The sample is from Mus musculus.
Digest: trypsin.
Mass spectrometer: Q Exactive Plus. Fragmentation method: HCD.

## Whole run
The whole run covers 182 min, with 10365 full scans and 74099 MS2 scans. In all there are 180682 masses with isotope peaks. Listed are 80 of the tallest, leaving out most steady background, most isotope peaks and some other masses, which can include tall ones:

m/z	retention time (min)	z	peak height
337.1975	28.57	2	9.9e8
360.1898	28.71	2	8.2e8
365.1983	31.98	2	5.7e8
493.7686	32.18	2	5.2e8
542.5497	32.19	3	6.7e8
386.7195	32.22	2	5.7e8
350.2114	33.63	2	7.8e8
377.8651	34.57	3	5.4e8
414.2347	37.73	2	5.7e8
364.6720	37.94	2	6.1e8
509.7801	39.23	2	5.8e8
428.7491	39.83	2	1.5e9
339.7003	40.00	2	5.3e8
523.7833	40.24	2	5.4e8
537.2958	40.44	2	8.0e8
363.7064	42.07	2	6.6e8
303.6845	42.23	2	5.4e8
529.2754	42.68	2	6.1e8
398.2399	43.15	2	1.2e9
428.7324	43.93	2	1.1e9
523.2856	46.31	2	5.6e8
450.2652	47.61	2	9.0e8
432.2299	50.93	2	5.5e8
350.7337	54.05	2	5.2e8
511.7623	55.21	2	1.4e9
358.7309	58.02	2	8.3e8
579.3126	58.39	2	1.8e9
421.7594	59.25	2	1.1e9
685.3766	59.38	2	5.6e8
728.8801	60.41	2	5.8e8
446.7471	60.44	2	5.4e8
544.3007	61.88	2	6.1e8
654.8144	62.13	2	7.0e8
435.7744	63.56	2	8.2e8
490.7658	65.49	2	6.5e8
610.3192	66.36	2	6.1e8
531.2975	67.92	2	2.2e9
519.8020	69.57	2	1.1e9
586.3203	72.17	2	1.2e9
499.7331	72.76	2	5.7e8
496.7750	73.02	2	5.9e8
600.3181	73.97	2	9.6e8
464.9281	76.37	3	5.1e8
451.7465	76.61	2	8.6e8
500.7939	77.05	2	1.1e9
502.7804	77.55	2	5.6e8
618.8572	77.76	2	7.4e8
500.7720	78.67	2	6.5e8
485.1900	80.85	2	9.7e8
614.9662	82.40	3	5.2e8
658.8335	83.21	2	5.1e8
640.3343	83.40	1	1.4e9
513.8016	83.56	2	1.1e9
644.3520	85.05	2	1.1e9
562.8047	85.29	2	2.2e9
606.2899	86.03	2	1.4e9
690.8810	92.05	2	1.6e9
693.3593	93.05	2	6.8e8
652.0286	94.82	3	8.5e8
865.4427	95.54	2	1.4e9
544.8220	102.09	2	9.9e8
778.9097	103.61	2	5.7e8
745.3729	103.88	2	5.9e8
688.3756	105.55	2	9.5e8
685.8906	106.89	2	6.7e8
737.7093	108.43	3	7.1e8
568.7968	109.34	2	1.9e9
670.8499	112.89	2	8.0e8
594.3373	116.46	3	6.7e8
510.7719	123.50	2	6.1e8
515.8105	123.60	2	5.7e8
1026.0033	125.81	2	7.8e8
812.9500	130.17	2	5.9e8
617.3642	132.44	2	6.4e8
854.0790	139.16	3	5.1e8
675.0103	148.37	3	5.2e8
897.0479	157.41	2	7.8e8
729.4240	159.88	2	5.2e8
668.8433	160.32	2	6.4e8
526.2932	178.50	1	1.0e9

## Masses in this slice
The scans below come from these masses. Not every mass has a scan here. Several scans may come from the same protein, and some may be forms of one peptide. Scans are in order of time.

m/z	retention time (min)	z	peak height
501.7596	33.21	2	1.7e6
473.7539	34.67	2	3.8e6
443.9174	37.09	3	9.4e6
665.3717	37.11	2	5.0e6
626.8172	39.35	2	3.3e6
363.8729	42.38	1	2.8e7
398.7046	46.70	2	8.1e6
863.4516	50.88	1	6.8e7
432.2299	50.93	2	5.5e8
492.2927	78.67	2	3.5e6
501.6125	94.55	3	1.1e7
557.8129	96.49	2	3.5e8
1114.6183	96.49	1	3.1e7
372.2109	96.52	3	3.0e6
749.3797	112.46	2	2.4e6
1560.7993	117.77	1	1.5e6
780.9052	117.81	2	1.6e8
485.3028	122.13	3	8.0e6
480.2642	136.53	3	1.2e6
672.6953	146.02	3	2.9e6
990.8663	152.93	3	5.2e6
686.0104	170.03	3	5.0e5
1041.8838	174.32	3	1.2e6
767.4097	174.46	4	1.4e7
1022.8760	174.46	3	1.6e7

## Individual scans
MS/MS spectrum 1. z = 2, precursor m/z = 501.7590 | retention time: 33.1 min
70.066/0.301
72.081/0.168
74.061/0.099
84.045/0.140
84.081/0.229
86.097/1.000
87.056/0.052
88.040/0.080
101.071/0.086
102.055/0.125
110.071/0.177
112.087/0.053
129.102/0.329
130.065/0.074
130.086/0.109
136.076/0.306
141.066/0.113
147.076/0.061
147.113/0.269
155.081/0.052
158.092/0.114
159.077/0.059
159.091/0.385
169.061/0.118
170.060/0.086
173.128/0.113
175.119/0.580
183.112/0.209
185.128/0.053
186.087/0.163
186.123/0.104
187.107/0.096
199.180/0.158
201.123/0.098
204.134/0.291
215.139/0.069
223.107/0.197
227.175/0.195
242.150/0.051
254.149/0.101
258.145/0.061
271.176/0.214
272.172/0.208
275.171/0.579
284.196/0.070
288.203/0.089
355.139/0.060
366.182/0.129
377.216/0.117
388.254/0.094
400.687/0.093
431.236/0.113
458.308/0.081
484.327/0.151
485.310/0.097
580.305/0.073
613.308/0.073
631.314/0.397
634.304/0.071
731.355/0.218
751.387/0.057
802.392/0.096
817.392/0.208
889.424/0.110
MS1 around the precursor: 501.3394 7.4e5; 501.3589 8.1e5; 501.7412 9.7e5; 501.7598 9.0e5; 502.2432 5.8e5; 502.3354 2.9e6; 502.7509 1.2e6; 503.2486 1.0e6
What it could be: {"ISAPTQEEK": "high, 99%"}
Interpreted peaks:
  70.066 imm. P
  74.061 imm. T
  84.045 imm. E-H2O
  84.081 imm. K-NH3
  86.097 imm. L/I
  101.071 imm. Q
  102.055 imm. E
  129.102 y1-H2O
  130.086 y1-NH3
  147.113 y1
  173.128 a2
  183.112 b2-H2O
  201.123 b2
  254.149 b3-H2O
  258.145 y2-H2O
  366.182 y6++
  580.305 b6-H2O
  634.304 y5
  731.355 y6
  802.392 y7
  889.424 y8

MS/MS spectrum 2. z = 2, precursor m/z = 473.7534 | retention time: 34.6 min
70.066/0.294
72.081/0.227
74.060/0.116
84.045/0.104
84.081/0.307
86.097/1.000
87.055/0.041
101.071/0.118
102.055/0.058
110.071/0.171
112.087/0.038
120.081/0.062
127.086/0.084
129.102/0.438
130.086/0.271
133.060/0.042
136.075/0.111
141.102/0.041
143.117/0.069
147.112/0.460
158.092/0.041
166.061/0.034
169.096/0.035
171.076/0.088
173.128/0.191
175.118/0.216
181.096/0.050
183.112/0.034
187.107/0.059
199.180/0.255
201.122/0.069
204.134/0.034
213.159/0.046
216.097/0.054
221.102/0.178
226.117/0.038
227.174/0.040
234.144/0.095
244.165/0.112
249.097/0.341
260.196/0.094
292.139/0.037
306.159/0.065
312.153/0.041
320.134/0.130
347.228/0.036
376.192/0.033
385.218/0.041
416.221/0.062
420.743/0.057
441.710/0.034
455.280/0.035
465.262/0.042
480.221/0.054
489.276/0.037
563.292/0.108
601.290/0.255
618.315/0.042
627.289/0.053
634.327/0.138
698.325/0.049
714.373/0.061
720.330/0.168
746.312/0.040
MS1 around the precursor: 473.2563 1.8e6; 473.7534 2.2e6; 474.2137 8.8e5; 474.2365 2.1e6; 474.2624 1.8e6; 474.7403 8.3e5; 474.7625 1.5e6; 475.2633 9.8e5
What it could be: unidentified

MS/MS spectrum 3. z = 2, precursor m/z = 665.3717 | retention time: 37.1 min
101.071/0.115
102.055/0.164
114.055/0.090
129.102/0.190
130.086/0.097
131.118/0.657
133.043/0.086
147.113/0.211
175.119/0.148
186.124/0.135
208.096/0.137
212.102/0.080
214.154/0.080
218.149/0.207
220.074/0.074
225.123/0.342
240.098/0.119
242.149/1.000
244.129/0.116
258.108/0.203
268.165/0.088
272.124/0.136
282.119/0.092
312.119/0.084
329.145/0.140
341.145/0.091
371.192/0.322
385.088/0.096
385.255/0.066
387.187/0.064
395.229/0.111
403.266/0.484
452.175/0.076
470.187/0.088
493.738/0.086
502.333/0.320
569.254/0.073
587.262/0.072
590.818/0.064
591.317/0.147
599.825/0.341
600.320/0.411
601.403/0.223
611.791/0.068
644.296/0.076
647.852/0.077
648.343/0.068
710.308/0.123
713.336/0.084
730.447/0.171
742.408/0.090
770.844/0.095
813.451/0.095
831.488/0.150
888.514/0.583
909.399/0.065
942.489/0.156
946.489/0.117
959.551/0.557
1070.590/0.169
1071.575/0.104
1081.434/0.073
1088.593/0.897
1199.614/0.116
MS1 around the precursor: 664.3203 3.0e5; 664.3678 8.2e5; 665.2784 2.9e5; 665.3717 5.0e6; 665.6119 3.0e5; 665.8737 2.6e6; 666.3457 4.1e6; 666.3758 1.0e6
What it could be: {"IQEAGTEVVK[+57.0215]AK": "fairly high, 90%"}
Interpreted peaks:
  101.071 imm. Q
  102.055 imm. E
  129.102 y1-H2O
  130.086 y1-NH3
  147.113 y1
  214.154 a2
  218.149 y2
  225.123 b2-NH3
  240.098 QE-H2O internal
  242.149 b2
  258.108 QE internal
  329.145 QEA internal
  371.192 b3
  385.255 y3-H2O
  387.187 GTEV internal
  403.266 y3
  502.333 y4
  599.825 y11-H2O++
  600.320 y11-NH3++
  601.403 y5
  730.447 y6
  831.488 y7
  888.514 y8
  959.551 y9
  1070.590 y10-H2O
  1071.575 y10-NH3
  1088.593 y10
  1199.614 y11-NH3

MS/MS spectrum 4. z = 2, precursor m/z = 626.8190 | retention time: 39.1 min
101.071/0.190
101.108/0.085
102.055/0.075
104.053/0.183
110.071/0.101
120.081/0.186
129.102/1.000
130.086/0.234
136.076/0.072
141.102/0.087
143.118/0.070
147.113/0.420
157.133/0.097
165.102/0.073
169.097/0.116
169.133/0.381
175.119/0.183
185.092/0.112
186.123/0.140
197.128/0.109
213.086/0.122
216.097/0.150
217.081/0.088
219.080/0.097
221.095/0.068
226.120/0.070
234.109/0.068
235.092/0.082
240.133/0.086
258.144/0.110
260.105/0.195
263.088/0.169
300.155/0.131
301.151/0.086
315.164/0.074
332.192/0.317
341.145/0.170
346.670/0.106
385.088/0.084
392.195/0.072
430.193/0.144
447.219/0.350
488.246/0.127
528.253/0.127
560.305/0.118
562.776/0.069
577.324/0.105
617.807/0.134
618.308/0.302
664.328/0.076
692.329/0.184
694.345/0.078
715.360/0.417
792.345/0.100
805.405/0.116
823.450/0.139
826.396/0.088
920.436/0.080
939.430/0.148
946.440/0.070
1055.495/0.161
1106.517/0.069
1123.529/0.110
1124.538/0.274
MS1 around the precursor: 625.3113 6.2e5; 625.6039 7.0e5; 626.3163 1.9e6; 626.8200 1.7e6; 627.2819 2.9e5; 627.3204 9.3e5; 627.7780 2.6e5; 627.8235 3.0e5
What it could be: {"KGEDFVK[+57.0215]NMK": "medium, 70%"}
Interpreted peaks:
  101.108 a1
  102.055 imm. E
  104.053 imm. M
  120.081 imm. F
  129.102 y1-H2O
  130.086 y1-NH3
  147.113 y1
  169.097 b2-NH3
  186.123 b2
  315.164 b3
  392.195 y3
  430.193 b4
  488.246 b8++
  562.776 y9++
  617.807 p-H2O++
  618.308 p-NH3++
  823.450 y6
  1106.517 b9
  1124.538 y9

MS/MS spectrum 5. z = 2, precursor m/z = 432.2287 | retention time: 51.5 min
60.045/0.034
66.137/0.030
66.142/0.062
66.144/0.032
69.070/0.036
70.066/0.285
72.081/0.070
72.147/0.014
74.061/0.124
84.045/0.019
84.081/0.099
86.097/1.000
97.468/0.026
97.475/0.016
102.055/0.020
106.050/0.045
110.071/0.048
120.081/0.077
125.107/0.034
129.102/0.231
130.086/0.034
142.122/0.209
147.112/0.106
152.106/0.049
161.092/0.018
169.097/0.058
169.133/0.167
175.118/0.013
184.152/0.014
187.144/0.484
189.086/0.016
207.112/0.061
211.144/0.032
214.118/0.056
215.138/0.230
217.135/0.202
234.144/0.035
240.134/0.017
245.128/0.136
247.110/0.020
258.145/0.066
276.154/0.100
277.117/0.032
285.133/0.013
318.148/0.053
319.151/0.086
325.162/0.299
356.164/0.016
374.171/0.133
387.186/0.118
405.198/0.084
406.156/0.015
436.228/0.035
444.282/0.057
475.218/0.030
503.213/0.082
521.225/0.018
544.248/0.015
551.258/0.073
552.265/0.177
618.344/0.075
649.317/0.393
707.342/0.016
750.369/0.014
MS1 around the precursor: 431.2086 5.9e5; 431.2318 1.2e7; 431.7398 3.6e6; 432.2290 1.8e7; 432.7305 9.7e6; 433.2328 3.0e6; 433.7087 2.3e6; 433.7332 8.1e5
What it could be: {"ITPFEEK": "high, 99%"}
Interpreted peaks:
  70.066 imm. P
  74.061 imm. T
  84.045 imm. E-H2O
  84.081 imm. K-NH3
  86.097 imm. L/I
  102.055 imm. E
  120.081 imm. F
  129.102 y1-H2O
  130.086 y1-NH3
  147.112 y1
  187.144 a2
  215.138 b2
  217.135 PF-CO internal
  245.128 PF internal
  258.145 y2-H2O
  276.154 y2
  277.117 FE internal
  325.162 y5++
  374.171 PFE internal
  387.186 y3-H2O
  405.198 y3
  475.218 TPFE internal
  503.213 PFEE internal
  552.265 y4
  649.317 y5
  750.369 y6

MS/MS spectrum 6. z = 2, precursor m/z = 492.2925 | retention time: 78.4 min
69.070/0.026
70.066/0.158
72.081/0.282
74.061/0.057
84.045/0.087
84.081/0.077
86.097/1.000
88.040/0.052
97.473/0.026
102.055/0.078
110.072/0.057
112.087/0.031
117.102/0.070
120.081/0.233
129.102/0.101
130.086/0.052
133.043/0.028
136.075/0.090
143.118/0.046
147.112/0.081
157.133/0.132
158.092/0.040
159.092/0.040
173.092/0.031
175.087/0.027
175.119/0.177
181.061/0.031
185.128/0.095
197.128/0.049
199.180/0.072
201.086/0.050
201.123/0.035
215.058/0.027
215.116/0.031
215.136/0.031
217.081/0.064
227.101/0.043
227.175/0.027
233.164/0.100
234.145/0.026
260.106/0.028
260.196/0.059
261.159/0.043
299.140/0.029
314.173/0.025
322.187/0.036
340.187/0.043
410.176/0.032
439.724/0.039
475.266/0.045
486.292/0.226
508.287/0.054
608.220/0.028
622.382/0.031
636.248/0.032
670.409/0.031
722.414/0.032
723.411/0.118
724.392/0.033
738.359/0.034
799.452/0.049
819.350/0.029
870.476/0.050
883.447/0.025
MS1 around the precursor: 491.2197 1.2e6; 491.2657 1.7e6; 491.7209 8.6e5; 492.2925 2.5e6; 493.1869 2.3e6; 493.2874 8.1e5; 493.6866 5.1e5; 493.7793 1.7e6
What it could be: {"IAEAIPELK": "high, 98%"}
Interpreted peaks:
  70.066 imm. P
  84.045 imm. E-H2O
  84.081 imm. K-NH3
  86.097 imm. L/I
  102.055 imm. E
  129.102 y1-H2O
  130.086 y1-NH3
  147.112 y1
  157.133 a2
  173.092 AE-CO internal
  185.128 b2
  201.086 AE internal
  227.101 PE internal
  260.196 y2
  314.173 b3
  340.187 IPE internal
  486.292 y4
  670.409 y6
  724.392 b7
  799.452 y7

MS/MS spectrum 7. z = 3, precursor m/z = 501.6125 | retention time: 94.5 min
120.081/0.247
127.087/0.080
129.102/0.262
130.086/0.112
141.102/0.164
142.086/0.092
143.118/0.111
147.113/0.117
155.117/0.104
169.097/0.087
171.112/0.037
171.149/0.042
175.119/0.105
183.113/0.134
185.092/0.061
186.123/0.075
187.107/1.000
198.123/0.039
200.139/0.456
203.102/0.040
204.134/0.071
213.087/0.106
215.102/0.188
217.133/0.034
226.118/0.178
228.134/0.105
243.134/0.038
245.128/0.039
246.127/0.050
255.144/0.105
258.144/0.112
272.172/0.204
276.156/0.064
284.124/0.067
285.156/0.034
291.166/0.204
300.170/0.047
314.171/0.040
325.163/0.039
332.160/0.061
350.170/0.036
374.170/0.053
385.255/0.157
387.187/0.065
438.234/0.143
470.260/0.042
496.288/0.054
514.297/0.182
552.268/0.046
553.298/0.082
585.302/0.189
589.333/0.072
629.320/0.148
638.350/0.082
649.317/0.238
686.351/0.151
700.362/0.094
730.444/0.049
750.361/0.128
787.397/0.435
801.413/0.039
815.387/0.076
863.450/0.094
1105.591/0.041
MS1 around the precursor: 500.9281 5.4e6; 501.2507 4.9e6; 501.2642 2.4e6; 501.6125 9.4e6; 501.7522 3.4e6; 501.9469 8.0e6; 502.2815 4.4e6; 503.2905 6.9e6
Compared with scan 5, the neutral mass is about 639.37 Da heavier. The peaks in common include that scan's y1, y2, y4, y5, y5++ and y6.
What it could be: {"NLGIGK[+57.0215]ITPFEEK": "medium, 75%"}
Interpreted peaks:
  120.081 imm. F
  129.102 y1-H2O
  130.086 y1-NH3
  147.113 y1
  200.139 a2
  203.102 y3++
  228.134 b2
  258.144 y2-H2O
  276.156 y2
  285.156 b3
  325.163 y5++
  374.170 PFE internal
  387.187 y3-H2O
  438.234 b5-NH3
  552.268 y4
  553.298 y9++
  638.350 y11++
  649.317 y5
  750.361 y6
  863.450 y7
  1105.591 y9

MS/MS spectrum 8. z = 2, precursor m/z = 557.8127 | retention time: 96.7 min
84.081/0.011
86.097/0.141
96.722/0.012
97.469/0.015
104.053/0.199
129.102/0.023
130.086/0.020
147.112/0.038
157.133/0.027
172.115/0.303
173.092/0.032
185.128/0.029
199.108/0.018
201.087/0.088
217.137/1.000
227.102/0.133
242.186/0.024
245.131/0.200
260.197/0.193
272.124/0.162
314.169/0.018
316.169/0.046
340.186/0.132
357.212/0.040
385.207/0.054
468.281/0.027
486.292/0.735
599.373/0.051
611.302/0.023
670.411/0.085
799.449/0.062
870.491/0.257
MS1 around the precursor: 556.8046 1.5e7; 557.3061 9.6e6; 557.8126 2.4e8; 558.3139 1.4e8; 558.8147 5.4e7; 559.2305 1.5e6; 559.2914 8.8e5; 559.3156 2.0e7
Compared with scan 6, this peptide measures about 131.04 Da heavier. Shared peaks include that scan's y1, y2, y4, y6 and y7. Moved by the same mass: that scan's b2 to 316.169 (b3 here).
What it could be: {"MIAEAIPELK": "high, 99%"}
Interpreted peaks:
  84.081 imm. K-NH3
  86.097 imm. L/I
  104.053 imm. M
  129.102 y1-H2O
  130.086 y1-NH3
  147.112 y1
  157.133 IA-CO internal
  173.092 AE-CO internal
  185.128 IA internal
  199.108 PE-CO internal
  201.087 AE internal
  217.137 a2
  227.102 PE internal
  242.186 y2-H2O
  245.131 b2
  260.197 y2
  272.124 AEA internal
  314.169 IAE internal
  316.169 b3
  340.186 IPE internal
  385.207 IAEA internal
  468.281 y4-H2O
  486.292 y4
  599.373 y5
  670.411 y6
  799.449 y7
  870.491 y8

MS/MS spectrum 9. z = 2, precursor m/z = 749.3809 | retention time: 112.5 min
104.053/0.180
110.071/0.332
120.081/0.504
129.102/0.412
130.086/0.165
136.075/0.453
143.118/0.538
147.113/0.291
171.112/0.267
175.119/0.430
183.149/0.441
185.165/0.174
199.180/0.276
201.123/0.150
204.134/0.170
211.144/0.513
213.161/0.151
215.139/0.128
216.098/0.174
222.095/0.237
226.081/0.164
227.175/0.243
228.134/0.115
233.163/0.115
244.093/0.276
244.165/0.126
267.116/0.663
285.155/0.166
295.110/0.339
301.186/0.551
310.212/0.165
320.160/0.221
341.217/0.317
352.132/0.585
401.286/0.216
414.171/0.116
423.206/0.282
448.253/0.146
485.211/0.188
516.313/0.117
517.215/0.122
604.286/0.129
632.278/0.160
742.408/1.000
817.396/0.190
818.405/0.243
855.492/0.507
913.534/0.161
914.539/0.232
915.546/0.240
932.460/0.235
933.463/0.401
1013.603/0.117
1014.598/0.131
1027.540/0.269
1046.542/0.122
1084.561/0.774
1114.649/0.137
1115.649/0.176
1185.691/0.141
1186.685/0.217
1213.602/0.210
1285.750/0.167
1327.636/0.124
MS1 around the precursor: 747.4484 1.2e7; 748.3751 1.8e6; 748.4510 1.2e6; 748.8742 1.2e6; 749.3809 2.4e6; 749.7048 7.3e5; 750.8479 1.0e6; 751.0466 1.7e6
What it could be: {"GINEGGDLPEDLLR": "high, 99%"}
Interpreted peaks:
  143.118 a2
  171.112 b2
  175.119 y1
  226.081 EGG-H2O internal
  244.093 EGG internal
  285.155 b3
  401.286 y3
  516.313 y4
  742.408 y6
  855.492 y7
  1027.540 y9
  1084.561 y10
  1213.602 y11
  1327.636 y12

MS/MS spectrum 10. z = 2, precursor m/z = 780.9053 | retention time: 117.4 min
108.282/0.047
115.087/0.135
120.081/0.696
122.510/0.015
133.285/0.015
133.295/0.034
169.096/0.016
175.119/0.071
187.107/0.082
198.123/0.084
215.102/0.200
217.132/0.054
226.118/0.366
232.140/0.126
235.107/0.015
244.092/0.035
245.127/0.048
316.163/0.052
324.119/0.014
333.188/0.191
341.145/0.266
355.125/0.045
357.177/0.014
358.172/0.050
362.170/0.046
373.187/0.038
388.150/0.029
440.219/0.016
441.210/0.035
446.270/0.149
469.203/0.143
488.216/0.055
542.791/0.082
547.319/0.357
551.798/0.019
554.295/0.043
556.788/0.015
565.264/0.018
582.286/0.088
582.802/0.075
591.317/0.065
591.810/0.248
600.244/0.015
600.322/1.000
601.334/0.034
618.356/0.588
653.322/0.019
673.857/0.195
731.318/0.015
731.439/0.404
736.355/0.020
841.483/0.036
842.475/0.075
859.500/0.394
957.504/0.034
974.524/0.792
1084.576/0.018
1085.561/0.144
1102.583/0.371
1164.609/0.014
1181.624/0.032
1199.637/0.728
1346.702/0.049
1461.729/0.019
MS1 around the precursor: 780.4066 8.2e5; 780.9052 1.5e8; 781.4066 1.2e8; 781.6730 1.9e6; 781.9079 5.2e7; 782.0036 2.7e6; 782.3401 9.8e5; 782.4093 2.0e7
What it could be: {"VDFPQDQLATLTGR": "high, 99%"}
Interpreted peaks:
  120.081 imm. F
  175.119 y1
  187.107 a2
  198.123 PQ-CO internal
  215.102 b2
  217.132 FP-CO internal
  226.118 PQ internal
  232.140 y2
  244.092 QD internal
  245.127 FP internal
  316.163 y3-NH3
  333.188 y3
  341.145 PQD internal
  357.177 DQL internal
  362.170 b3
  373.187 FPQ internal
  441.210 b4-H2O
  446.270 y4
  469.203 PQDQ internal
  488.216 DFPQ internal
  542.791 y10-H2O++
  547.319 y5
  551.798 y10++
  582.286 PQDQL internal
  591.317 y11-H2O++
  591.810 y11-NH3++
  600.322 y11++
  601.334 y6-NH3
  618.356 y6
  653.322 PQDQLA internal
  673.857 y12++
  731.439 y7
  841.483 y8-H2O
  842.475 y8-NH3
  859.500 y8
  957.504 y9-NH3
  974.524 y9
  1084.576 y10-H2O
  1085.561 y10-NH3
  1102.583 y10
  1181.624 y11-H2O
  1199.637 y11
  1346.702 y12
  1461.729 y13

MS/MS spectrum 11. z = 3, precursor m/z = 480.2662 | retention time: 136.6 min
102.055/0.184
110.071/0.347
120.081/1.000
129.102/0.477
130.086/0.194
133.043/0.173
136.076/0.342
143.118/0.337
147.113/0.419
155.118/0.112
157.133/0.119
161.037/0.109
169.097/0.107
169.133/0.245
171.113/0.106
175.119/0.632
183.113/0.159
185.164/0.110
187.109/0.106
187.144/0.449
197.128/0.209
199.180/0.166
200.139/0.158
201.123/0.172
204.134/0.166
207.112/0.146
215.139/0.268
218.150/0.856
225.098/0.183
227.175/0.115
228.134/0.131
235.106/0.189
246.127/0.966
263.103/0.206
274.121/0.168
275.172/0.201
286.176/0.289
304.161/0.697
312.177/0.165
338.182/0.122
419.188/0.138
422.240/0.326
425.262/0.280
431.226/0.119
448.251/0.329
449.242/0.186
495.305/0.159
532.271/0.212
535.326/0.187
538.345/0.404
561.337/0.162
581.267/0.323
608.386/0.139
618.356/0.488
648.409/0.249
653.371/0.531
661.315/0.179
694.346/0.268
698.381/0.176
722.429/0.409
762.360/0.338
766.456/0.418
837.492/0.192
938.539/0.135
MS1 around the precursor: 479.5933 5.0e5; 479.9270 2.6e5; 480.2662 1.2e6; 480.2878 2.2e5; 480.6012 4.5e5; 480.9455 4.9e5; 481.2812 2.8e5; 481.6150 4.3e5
What it could be: {"C[+57.0215]ILNTALDLLHR": "high, 99%"}
Interpreted peaks:
  110.071 imm. H
  133.043 a1
  175.119 y1
  246.127 a2
  274.121 b2
  286.176 TAL internal
  312.177 y2
  425.262 y3
  538.345 y4
  653.371 y5
  766.456 y6
  837.492 y7
  938.539 y8

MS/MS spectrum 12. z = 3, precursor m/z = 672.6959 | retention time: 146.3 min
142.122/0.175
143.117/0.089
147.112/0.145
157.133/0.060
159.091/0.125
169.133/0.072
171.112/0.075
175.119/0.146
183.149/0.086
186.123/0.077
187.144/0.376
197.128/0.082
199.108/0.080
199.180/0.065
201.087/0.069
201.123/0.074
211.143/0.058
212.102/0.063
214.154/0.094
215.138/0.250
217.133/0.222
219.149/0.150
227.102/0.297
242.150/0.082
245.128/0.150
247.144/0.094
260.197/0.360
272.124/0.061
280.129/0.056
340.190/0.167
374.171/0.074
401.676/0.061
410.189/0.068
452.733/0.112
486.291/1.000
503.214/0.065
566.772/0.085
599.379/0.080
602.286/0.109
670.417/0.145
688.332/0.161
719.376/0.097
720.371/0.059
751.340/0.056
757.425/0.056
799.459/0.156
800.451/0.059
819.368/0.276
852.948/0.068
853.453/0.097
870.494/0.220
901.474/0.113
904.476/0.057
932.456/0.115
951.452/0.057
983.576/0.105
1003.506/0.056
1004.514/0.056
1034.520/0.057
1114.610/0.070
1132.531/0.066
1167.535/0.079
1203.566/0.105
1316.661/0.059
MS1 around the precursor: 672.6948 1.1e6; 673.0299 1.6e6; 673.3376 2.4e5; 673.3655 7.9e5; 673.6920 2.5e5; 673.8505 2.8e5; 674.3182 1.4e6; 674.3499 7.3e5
Compared with scan 8, the neutral mass is about 901.46 Da heavier. Shared peaks include that scan's y1, y2, y4, y5, y6, y7 and y8.
What it could be: {"ITPFEEK[+57.0215]MIAEAIPELK": "low, 50%", "ITPFEE[+57.0215]KMIAEAIPELK": "very low, 10%", "ITPFE[+57.0215]EKMIAEAIPELK": "very low, 10%"}
These differ only in where the modification sits.
Interpreted peaks (top candidate):
  147.112 y1
  171.112 TP-CO internal
  183.149 IP-CO internal
  187.144 a2
  197.128 b2-H2O
  199.108 TP internal
  201.087 AE internal
  211.143 IP internal
  215.138 b2
  217.133 PF-CO internal
  227.102 PE internal
  245.128 PF internal
  260.197 y2
  272.124 AEA internal
  374.171 PFE internal
  486.291 y4
  503.214 PFEE internal
  599.379 y5
  670.417 y6
  688.332 PFEEK[+57.0215] internal
  799.459 y7
  819.368 PFEEK[+57.0215]M internal
  852.948 y14++
  853.453 y14++ iso1
  870.494 y8
  901.474 y15++
  983.576 y9
  1114.610 y10

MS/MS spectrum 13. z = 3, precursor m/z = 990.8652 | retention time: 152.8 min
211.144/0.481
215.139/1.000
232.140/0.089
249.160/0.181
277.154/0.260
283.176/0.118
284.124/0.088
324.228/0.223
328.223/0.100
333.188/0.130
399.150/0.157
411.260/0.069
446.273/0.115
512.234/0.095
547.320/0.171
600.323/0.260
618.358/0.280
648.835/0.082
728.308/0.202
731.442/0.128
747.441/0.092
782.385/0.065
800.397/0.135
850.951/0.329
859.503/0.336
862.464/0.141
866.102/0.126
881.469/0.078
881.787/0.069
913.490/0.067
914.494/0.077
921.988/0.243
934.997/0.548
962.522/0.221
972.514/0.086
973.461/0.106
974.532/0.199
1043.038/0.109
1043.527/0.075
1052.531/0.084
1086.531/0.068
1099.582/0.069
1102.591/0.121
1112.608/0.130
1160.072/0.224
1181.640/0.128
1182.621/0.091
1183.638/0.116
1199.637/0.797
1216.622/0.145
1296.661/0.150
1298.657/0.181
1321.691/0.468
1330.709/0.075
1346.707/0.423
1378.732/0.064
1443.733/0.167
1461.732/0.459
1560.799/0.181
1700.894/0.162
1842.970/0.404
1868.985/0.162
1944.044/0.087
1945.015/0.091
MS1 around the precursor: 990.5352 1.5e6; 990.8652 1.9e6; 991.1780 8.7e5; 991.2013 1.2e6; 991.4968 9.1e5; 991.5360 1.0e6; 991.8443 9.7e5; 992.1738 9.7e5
What it could be: {"TIIPLISQC[+57.0215]TPK[+58.0055]VDFPQDQLATLTGR": "very low, 35%"}
Interpreted peaks:
  211.144 IP internal
  215.139 b2
  232.140 y2
  324.228 IIP internal
  328.223 b3
  333.188 y3
  411.260 PLIS internal
  446.273 y4
  547.320 y5
  600.323 y11++
  618.358 y6
  731.442 y7
  859.503 y8
  881.787 y23+++
  934.997 b16++
  974.532 y9
  1102.591 y10
  1181.640 y11-H2O
  1182.621 y11-NH3
  1199.637 y11
  1346.707 y12
  1378.732 y24++
  1443.733 y13-H2O
  1461.732 y13
  1560.799 y14
  1868.985 b16
  1945.015 y17

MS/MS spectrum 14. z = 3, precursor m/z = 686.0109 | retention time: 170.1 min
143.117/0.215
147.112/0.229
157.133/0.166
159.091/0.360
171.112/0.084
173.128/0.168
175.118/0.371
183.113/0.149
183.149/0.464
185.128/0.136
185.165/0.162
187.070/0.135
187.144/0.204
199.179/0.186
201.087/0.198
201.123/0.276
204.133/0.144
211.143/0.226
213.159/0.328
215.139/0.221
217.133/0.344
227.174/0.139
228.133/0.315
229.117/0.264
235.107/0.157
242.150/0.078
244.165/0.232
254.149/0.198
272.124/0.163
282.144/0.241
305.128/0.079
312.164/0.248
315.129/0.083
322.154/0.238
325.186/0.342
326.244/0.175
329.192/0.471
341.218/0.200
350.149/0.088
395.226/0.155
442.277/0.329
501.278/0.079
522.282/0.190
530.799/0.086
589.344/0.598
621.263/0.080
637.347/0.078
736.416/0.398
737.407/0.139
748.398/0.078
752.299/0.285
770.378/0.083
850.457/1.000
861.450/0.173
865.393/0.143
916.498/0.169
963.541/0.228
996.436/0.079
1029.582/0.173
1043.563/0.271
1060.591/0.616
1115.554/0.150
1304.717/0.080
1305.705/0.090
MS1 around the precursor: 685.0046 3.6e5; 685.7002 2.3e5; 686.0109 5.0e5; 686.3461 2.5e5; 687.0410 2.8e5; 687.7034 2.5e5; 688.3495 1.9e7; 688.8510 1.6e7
What it could be: {"WYAEAMPFPLNFFLPGR": "high, 99%"}
Interpreted peaks:
  159.091 imm. W
  175.118 y1
  183.149 PL-CO internal
  201.087 AE internal
  211.143 PL internal
  228.133 LN internal
  235.107 YA internal
  272.124 AEA internal
  312.164 y3-NH3
  322.154 a2
  325.186 PLN internal
  329.192 y3
  350.149 b2
  442.277 y4
  522.282 y9-NH3++
  530.799 y9++
  589.344 y5
  621.263 b5
  736.416 y6
  752.299 b6
  850.457 y7
  963.541 y8
  996.436 b8
  1043.563 y9-NH3
  1060.591 y9
  1304.717 y11

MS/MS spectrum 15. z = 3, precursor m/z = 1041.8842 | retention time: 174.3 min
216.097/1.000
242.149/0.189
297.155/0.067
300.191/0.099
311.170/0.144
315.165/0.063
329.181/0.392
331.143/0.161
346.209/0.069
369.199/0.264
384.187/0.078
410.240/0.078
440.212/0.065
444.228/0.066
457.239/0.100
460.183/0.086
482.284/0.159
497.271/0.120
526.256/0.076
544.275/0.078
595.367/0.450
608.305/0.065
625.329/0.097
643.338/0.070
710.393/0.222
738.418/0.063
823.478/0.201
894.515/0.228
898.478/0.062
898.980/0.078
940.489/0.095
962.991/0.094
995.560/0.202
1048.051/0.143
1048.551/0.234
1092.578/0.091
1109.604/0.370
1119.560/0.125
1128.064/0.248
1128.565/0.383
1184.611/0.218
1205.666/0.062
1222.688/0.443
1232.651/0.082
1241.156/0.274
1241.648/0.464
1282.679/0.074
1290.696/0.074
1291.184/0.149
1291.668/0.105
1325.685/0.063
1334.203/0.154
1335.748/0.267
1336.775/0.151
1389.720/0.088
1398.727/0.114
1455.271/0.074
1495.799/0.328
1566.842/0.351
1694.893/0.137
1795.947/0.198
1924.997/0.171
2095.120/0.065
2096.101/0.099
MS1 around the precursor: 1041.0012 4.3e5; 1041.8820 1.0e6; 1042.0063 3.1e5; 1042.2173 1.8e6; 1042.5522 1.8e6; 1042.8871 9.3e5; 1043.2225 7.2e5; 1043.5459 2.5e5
What it could be: {"SQLQSVLLC[+57.0215]GIETQAC[+57.0215]ILNTALDLLH[+57.0215]R": "medium, 75%"}
Interpreted peaks:
  216.097 b2
  242.149 QL internal
  297.155 QSV-H2O internal
  300.191 SVL internal
  311.170 b3-H2O
  315.165 QSV internal
  329.181 b3
  331.143 LC[+57.0215]G internal
  369.199 y2
  440.212 b4-NH3
  444.228 LLC[+57.0215]G internal
  457.239 b4
  460.183 C[+57.0215]GIE internal
  482.284 y3
  526.256 b5-H2O
  544.275 b5
  595.367 y4
  625.329 b6-H2O
  643.338 b6
  710.393 y5
  738.418 b7-H2O
  823.478 y6
  894.515 y7
  898.478 y15++
  898.980 y15++ iso1
  962.991 y16++
  995.560 y8
  1048.051 y18++
  1048.551 y18++ iso1
  1092.578 y9-NH3
  1109.604 y9
  1119.560 y19-NH3++
  1128.064 y19++
  1128.565 y19++ iso1
  1184.611 y20++
  1205.666 y10-NH3
  1222.688 y10
  1232.651 y21-NH3++
  1241.156 y21++
  1241.648 y21++ iso1
  1290.696 y22++
  1325.685 y23-NH3++
  1334.203 y23++
  1389.720 y24-NH3++
  1495.799 y12
  1566.842 y13
  1694.893 y14
  1795.947 y15
  1924.997 y16
  2095.120 y18

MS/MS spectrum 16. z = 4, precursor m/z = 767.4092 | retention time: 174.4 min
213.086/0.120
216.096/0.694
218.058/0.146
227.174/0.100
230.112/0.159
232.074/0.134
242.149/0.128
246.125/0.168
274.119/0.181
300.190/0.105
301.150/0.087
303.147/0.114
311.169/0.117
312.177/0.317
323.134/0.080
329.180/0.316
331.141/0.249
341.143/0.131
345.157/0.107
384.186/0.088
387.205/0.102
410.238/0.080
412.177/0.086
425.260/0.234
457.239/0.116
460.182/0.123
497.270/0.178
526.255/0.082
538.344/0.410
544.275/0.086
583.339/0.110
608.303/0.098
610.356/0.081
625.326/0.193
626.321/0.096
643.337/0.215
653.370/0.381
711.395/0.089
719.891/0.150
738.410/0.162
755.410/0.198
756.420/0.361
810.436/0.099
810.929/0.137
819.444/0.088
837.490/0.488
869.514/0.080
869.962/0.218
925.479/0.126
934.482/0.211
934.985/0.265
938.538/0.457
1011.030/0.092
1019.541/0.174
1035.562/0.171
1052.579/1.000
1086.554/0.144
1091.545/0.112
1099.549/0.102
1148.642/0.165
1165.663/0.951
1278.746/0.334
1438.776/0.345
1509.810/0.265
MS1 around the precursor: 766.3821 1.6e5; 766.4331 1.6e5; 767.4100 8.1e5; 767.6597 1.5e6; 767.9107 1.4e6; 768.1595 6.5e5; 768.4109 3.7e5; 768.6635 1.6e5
Relative to scan 11, this peptide measures about 1627.83 Da heavier. Recurring here: that scan's y2, y3, y4, y5, y7 and y8.
What it could be: {"SQLQSVLLC[+57.0215]GIETQAC[+57.0215]ILNTALDLLHR": "high, 99%"}
Interpreted peaks:
  216.096 b2
  218.058 C[+57.0215]G internal
  227.174 LL internal
  230.112 TQ internal
  232.074 AC[+57.0215] internal
  242.149 QL internal
  246.125 LC[+57.0215]-CO internal
  274.119 LC[+57.0215] internal
  300.190 SVL internal
  301.150 TQA internal
  311.169 b3-H2O
  312.177 y2
  329.180 b3
  331.141 LC[+57.0215]G internal
  345.157 AC[+57.0215]I internal
  387.205 LLC[+57.0215] internal
  425.260 y3
  457.239 b4
  460.182 C[+57.0215]GIE internal
  526.255 b5-H2O
  538.344 y4
  544.275 b5
  583.339 y10++
  625.326 b6-H2O
  643.337 b6
  653.370 y5
  719.891 y12++
  738.410 b7-H2O
  755.410 y13++
  756.420 b7
  810.436 y14-H2O++
  810.929 y14-NH3++
  819.444 y14++
  837.490 y7
  869.962 y15++
  925.479 y16-H2O++
  934.482 y16++
  934.985 y16++ iso1
  938.538 y8
  1011.030 y18-NH3++
  1019.541 y18++
  1035.562 y9-NH3
  1052.579 y9
  1086.554 b10
  1099.549 y19++
  1148.642 y10-NH3
  1165.663 y10
  1278.746 y11
  1438.776 y12
  1509.810 y13

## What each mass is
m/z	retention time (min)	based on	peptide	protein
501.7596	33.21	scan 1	ISAPTQEEK	Cyth2
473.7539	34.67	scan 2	unknown	-
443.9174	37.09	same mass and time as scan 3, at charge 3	IQEAGTEVVK[+57.0215]AK	Mdh2
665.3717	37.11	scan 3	IQEAGTEVVK[+57.0215]AK	Mdh2
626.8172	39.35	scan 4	KGEDFVK[+57.0215]NMK (uncertain)	Mdh2, if the peptide is right
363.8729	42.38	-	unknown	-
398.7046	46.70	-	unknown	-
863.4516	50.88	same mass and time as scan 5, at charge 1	ITPFEEK	Mdh2
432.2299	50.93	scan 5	ITPFEEK	Mdh2
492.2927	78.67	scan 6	IAEAIPELK	Mdh2
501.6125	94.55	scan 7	NLGIGK[+57.0215]ITPFEEK (uncertain)	Mdh2, if the peptide is right
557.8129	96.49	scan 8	MIAEAIPELK	Mdh2
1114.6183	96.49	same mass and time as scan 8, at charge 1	MIAEAIPELK	Mdh2
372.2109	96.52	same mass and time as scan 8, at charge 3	MIAEAIPELK	Mdh2
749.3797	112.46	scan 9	GINEGGDLPEDLLR	Cyth2
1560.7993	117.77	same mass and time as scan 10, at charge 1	VDFPQDQLATLTGR	Mdh2
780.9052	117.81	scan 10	VDFPQDQLATLTGR	Mdh2
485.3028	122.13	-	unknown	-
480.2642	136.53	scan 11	C[+57.0215]ILNTALDLLHR	Isoc2a
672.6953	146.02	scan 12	ITPFEEK[+57.0215]MIAEAIPELK (uncertain)	Mdh2, if the peptide is right
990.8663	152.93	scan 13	TIIPLISQC[+57.0215]TPK[+58.0055]VDFPQDQLATLTGR (only a guess)	Mdh2, if the peptide is right
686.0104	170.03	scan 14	WYAEAMPFPLNFFLPGR	Mtx1
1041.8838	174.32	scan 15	SQLQSVLLC[+57.0215]GIETQAC[+57.0215]ILNTALDLLH[+57.0215]R (uncertain)	Isoc2a, if the peptide is right
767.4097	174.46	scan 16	SQLQSVLLC[+57.0215]GIETQAC[+57.0215]ILNTALDLLHR	Isoc2a
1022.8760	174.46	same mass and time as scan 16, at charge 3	SQLQSVLLC[+57.0215]GIETQAC[+57.0215]ILNTALDLLHR	Isoc2a

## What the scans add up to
- Scans 1 and 9: 2 peptides of Cytohesin-2 (Cyth2, P63034). These scans cover residues 219-232 and 356-364 of its 400 residues.
- Scans 3, 5, 6, 8 and 10: 5 peptides of Malate dehydrogenase, mitochondrial (Mdh2, P08249). These scans cover residues 216-241 and 308-324 of its 338 residues. Scans 4, 7, 12 and 13 may belong here too.
- Scans 11 and 16: 2 peptides of Isochorismatase domain-containing protein 2A (Isoc2a, P85094). These scans cover residues 99-125 of its 206 residues. Scan 15 may belong here too.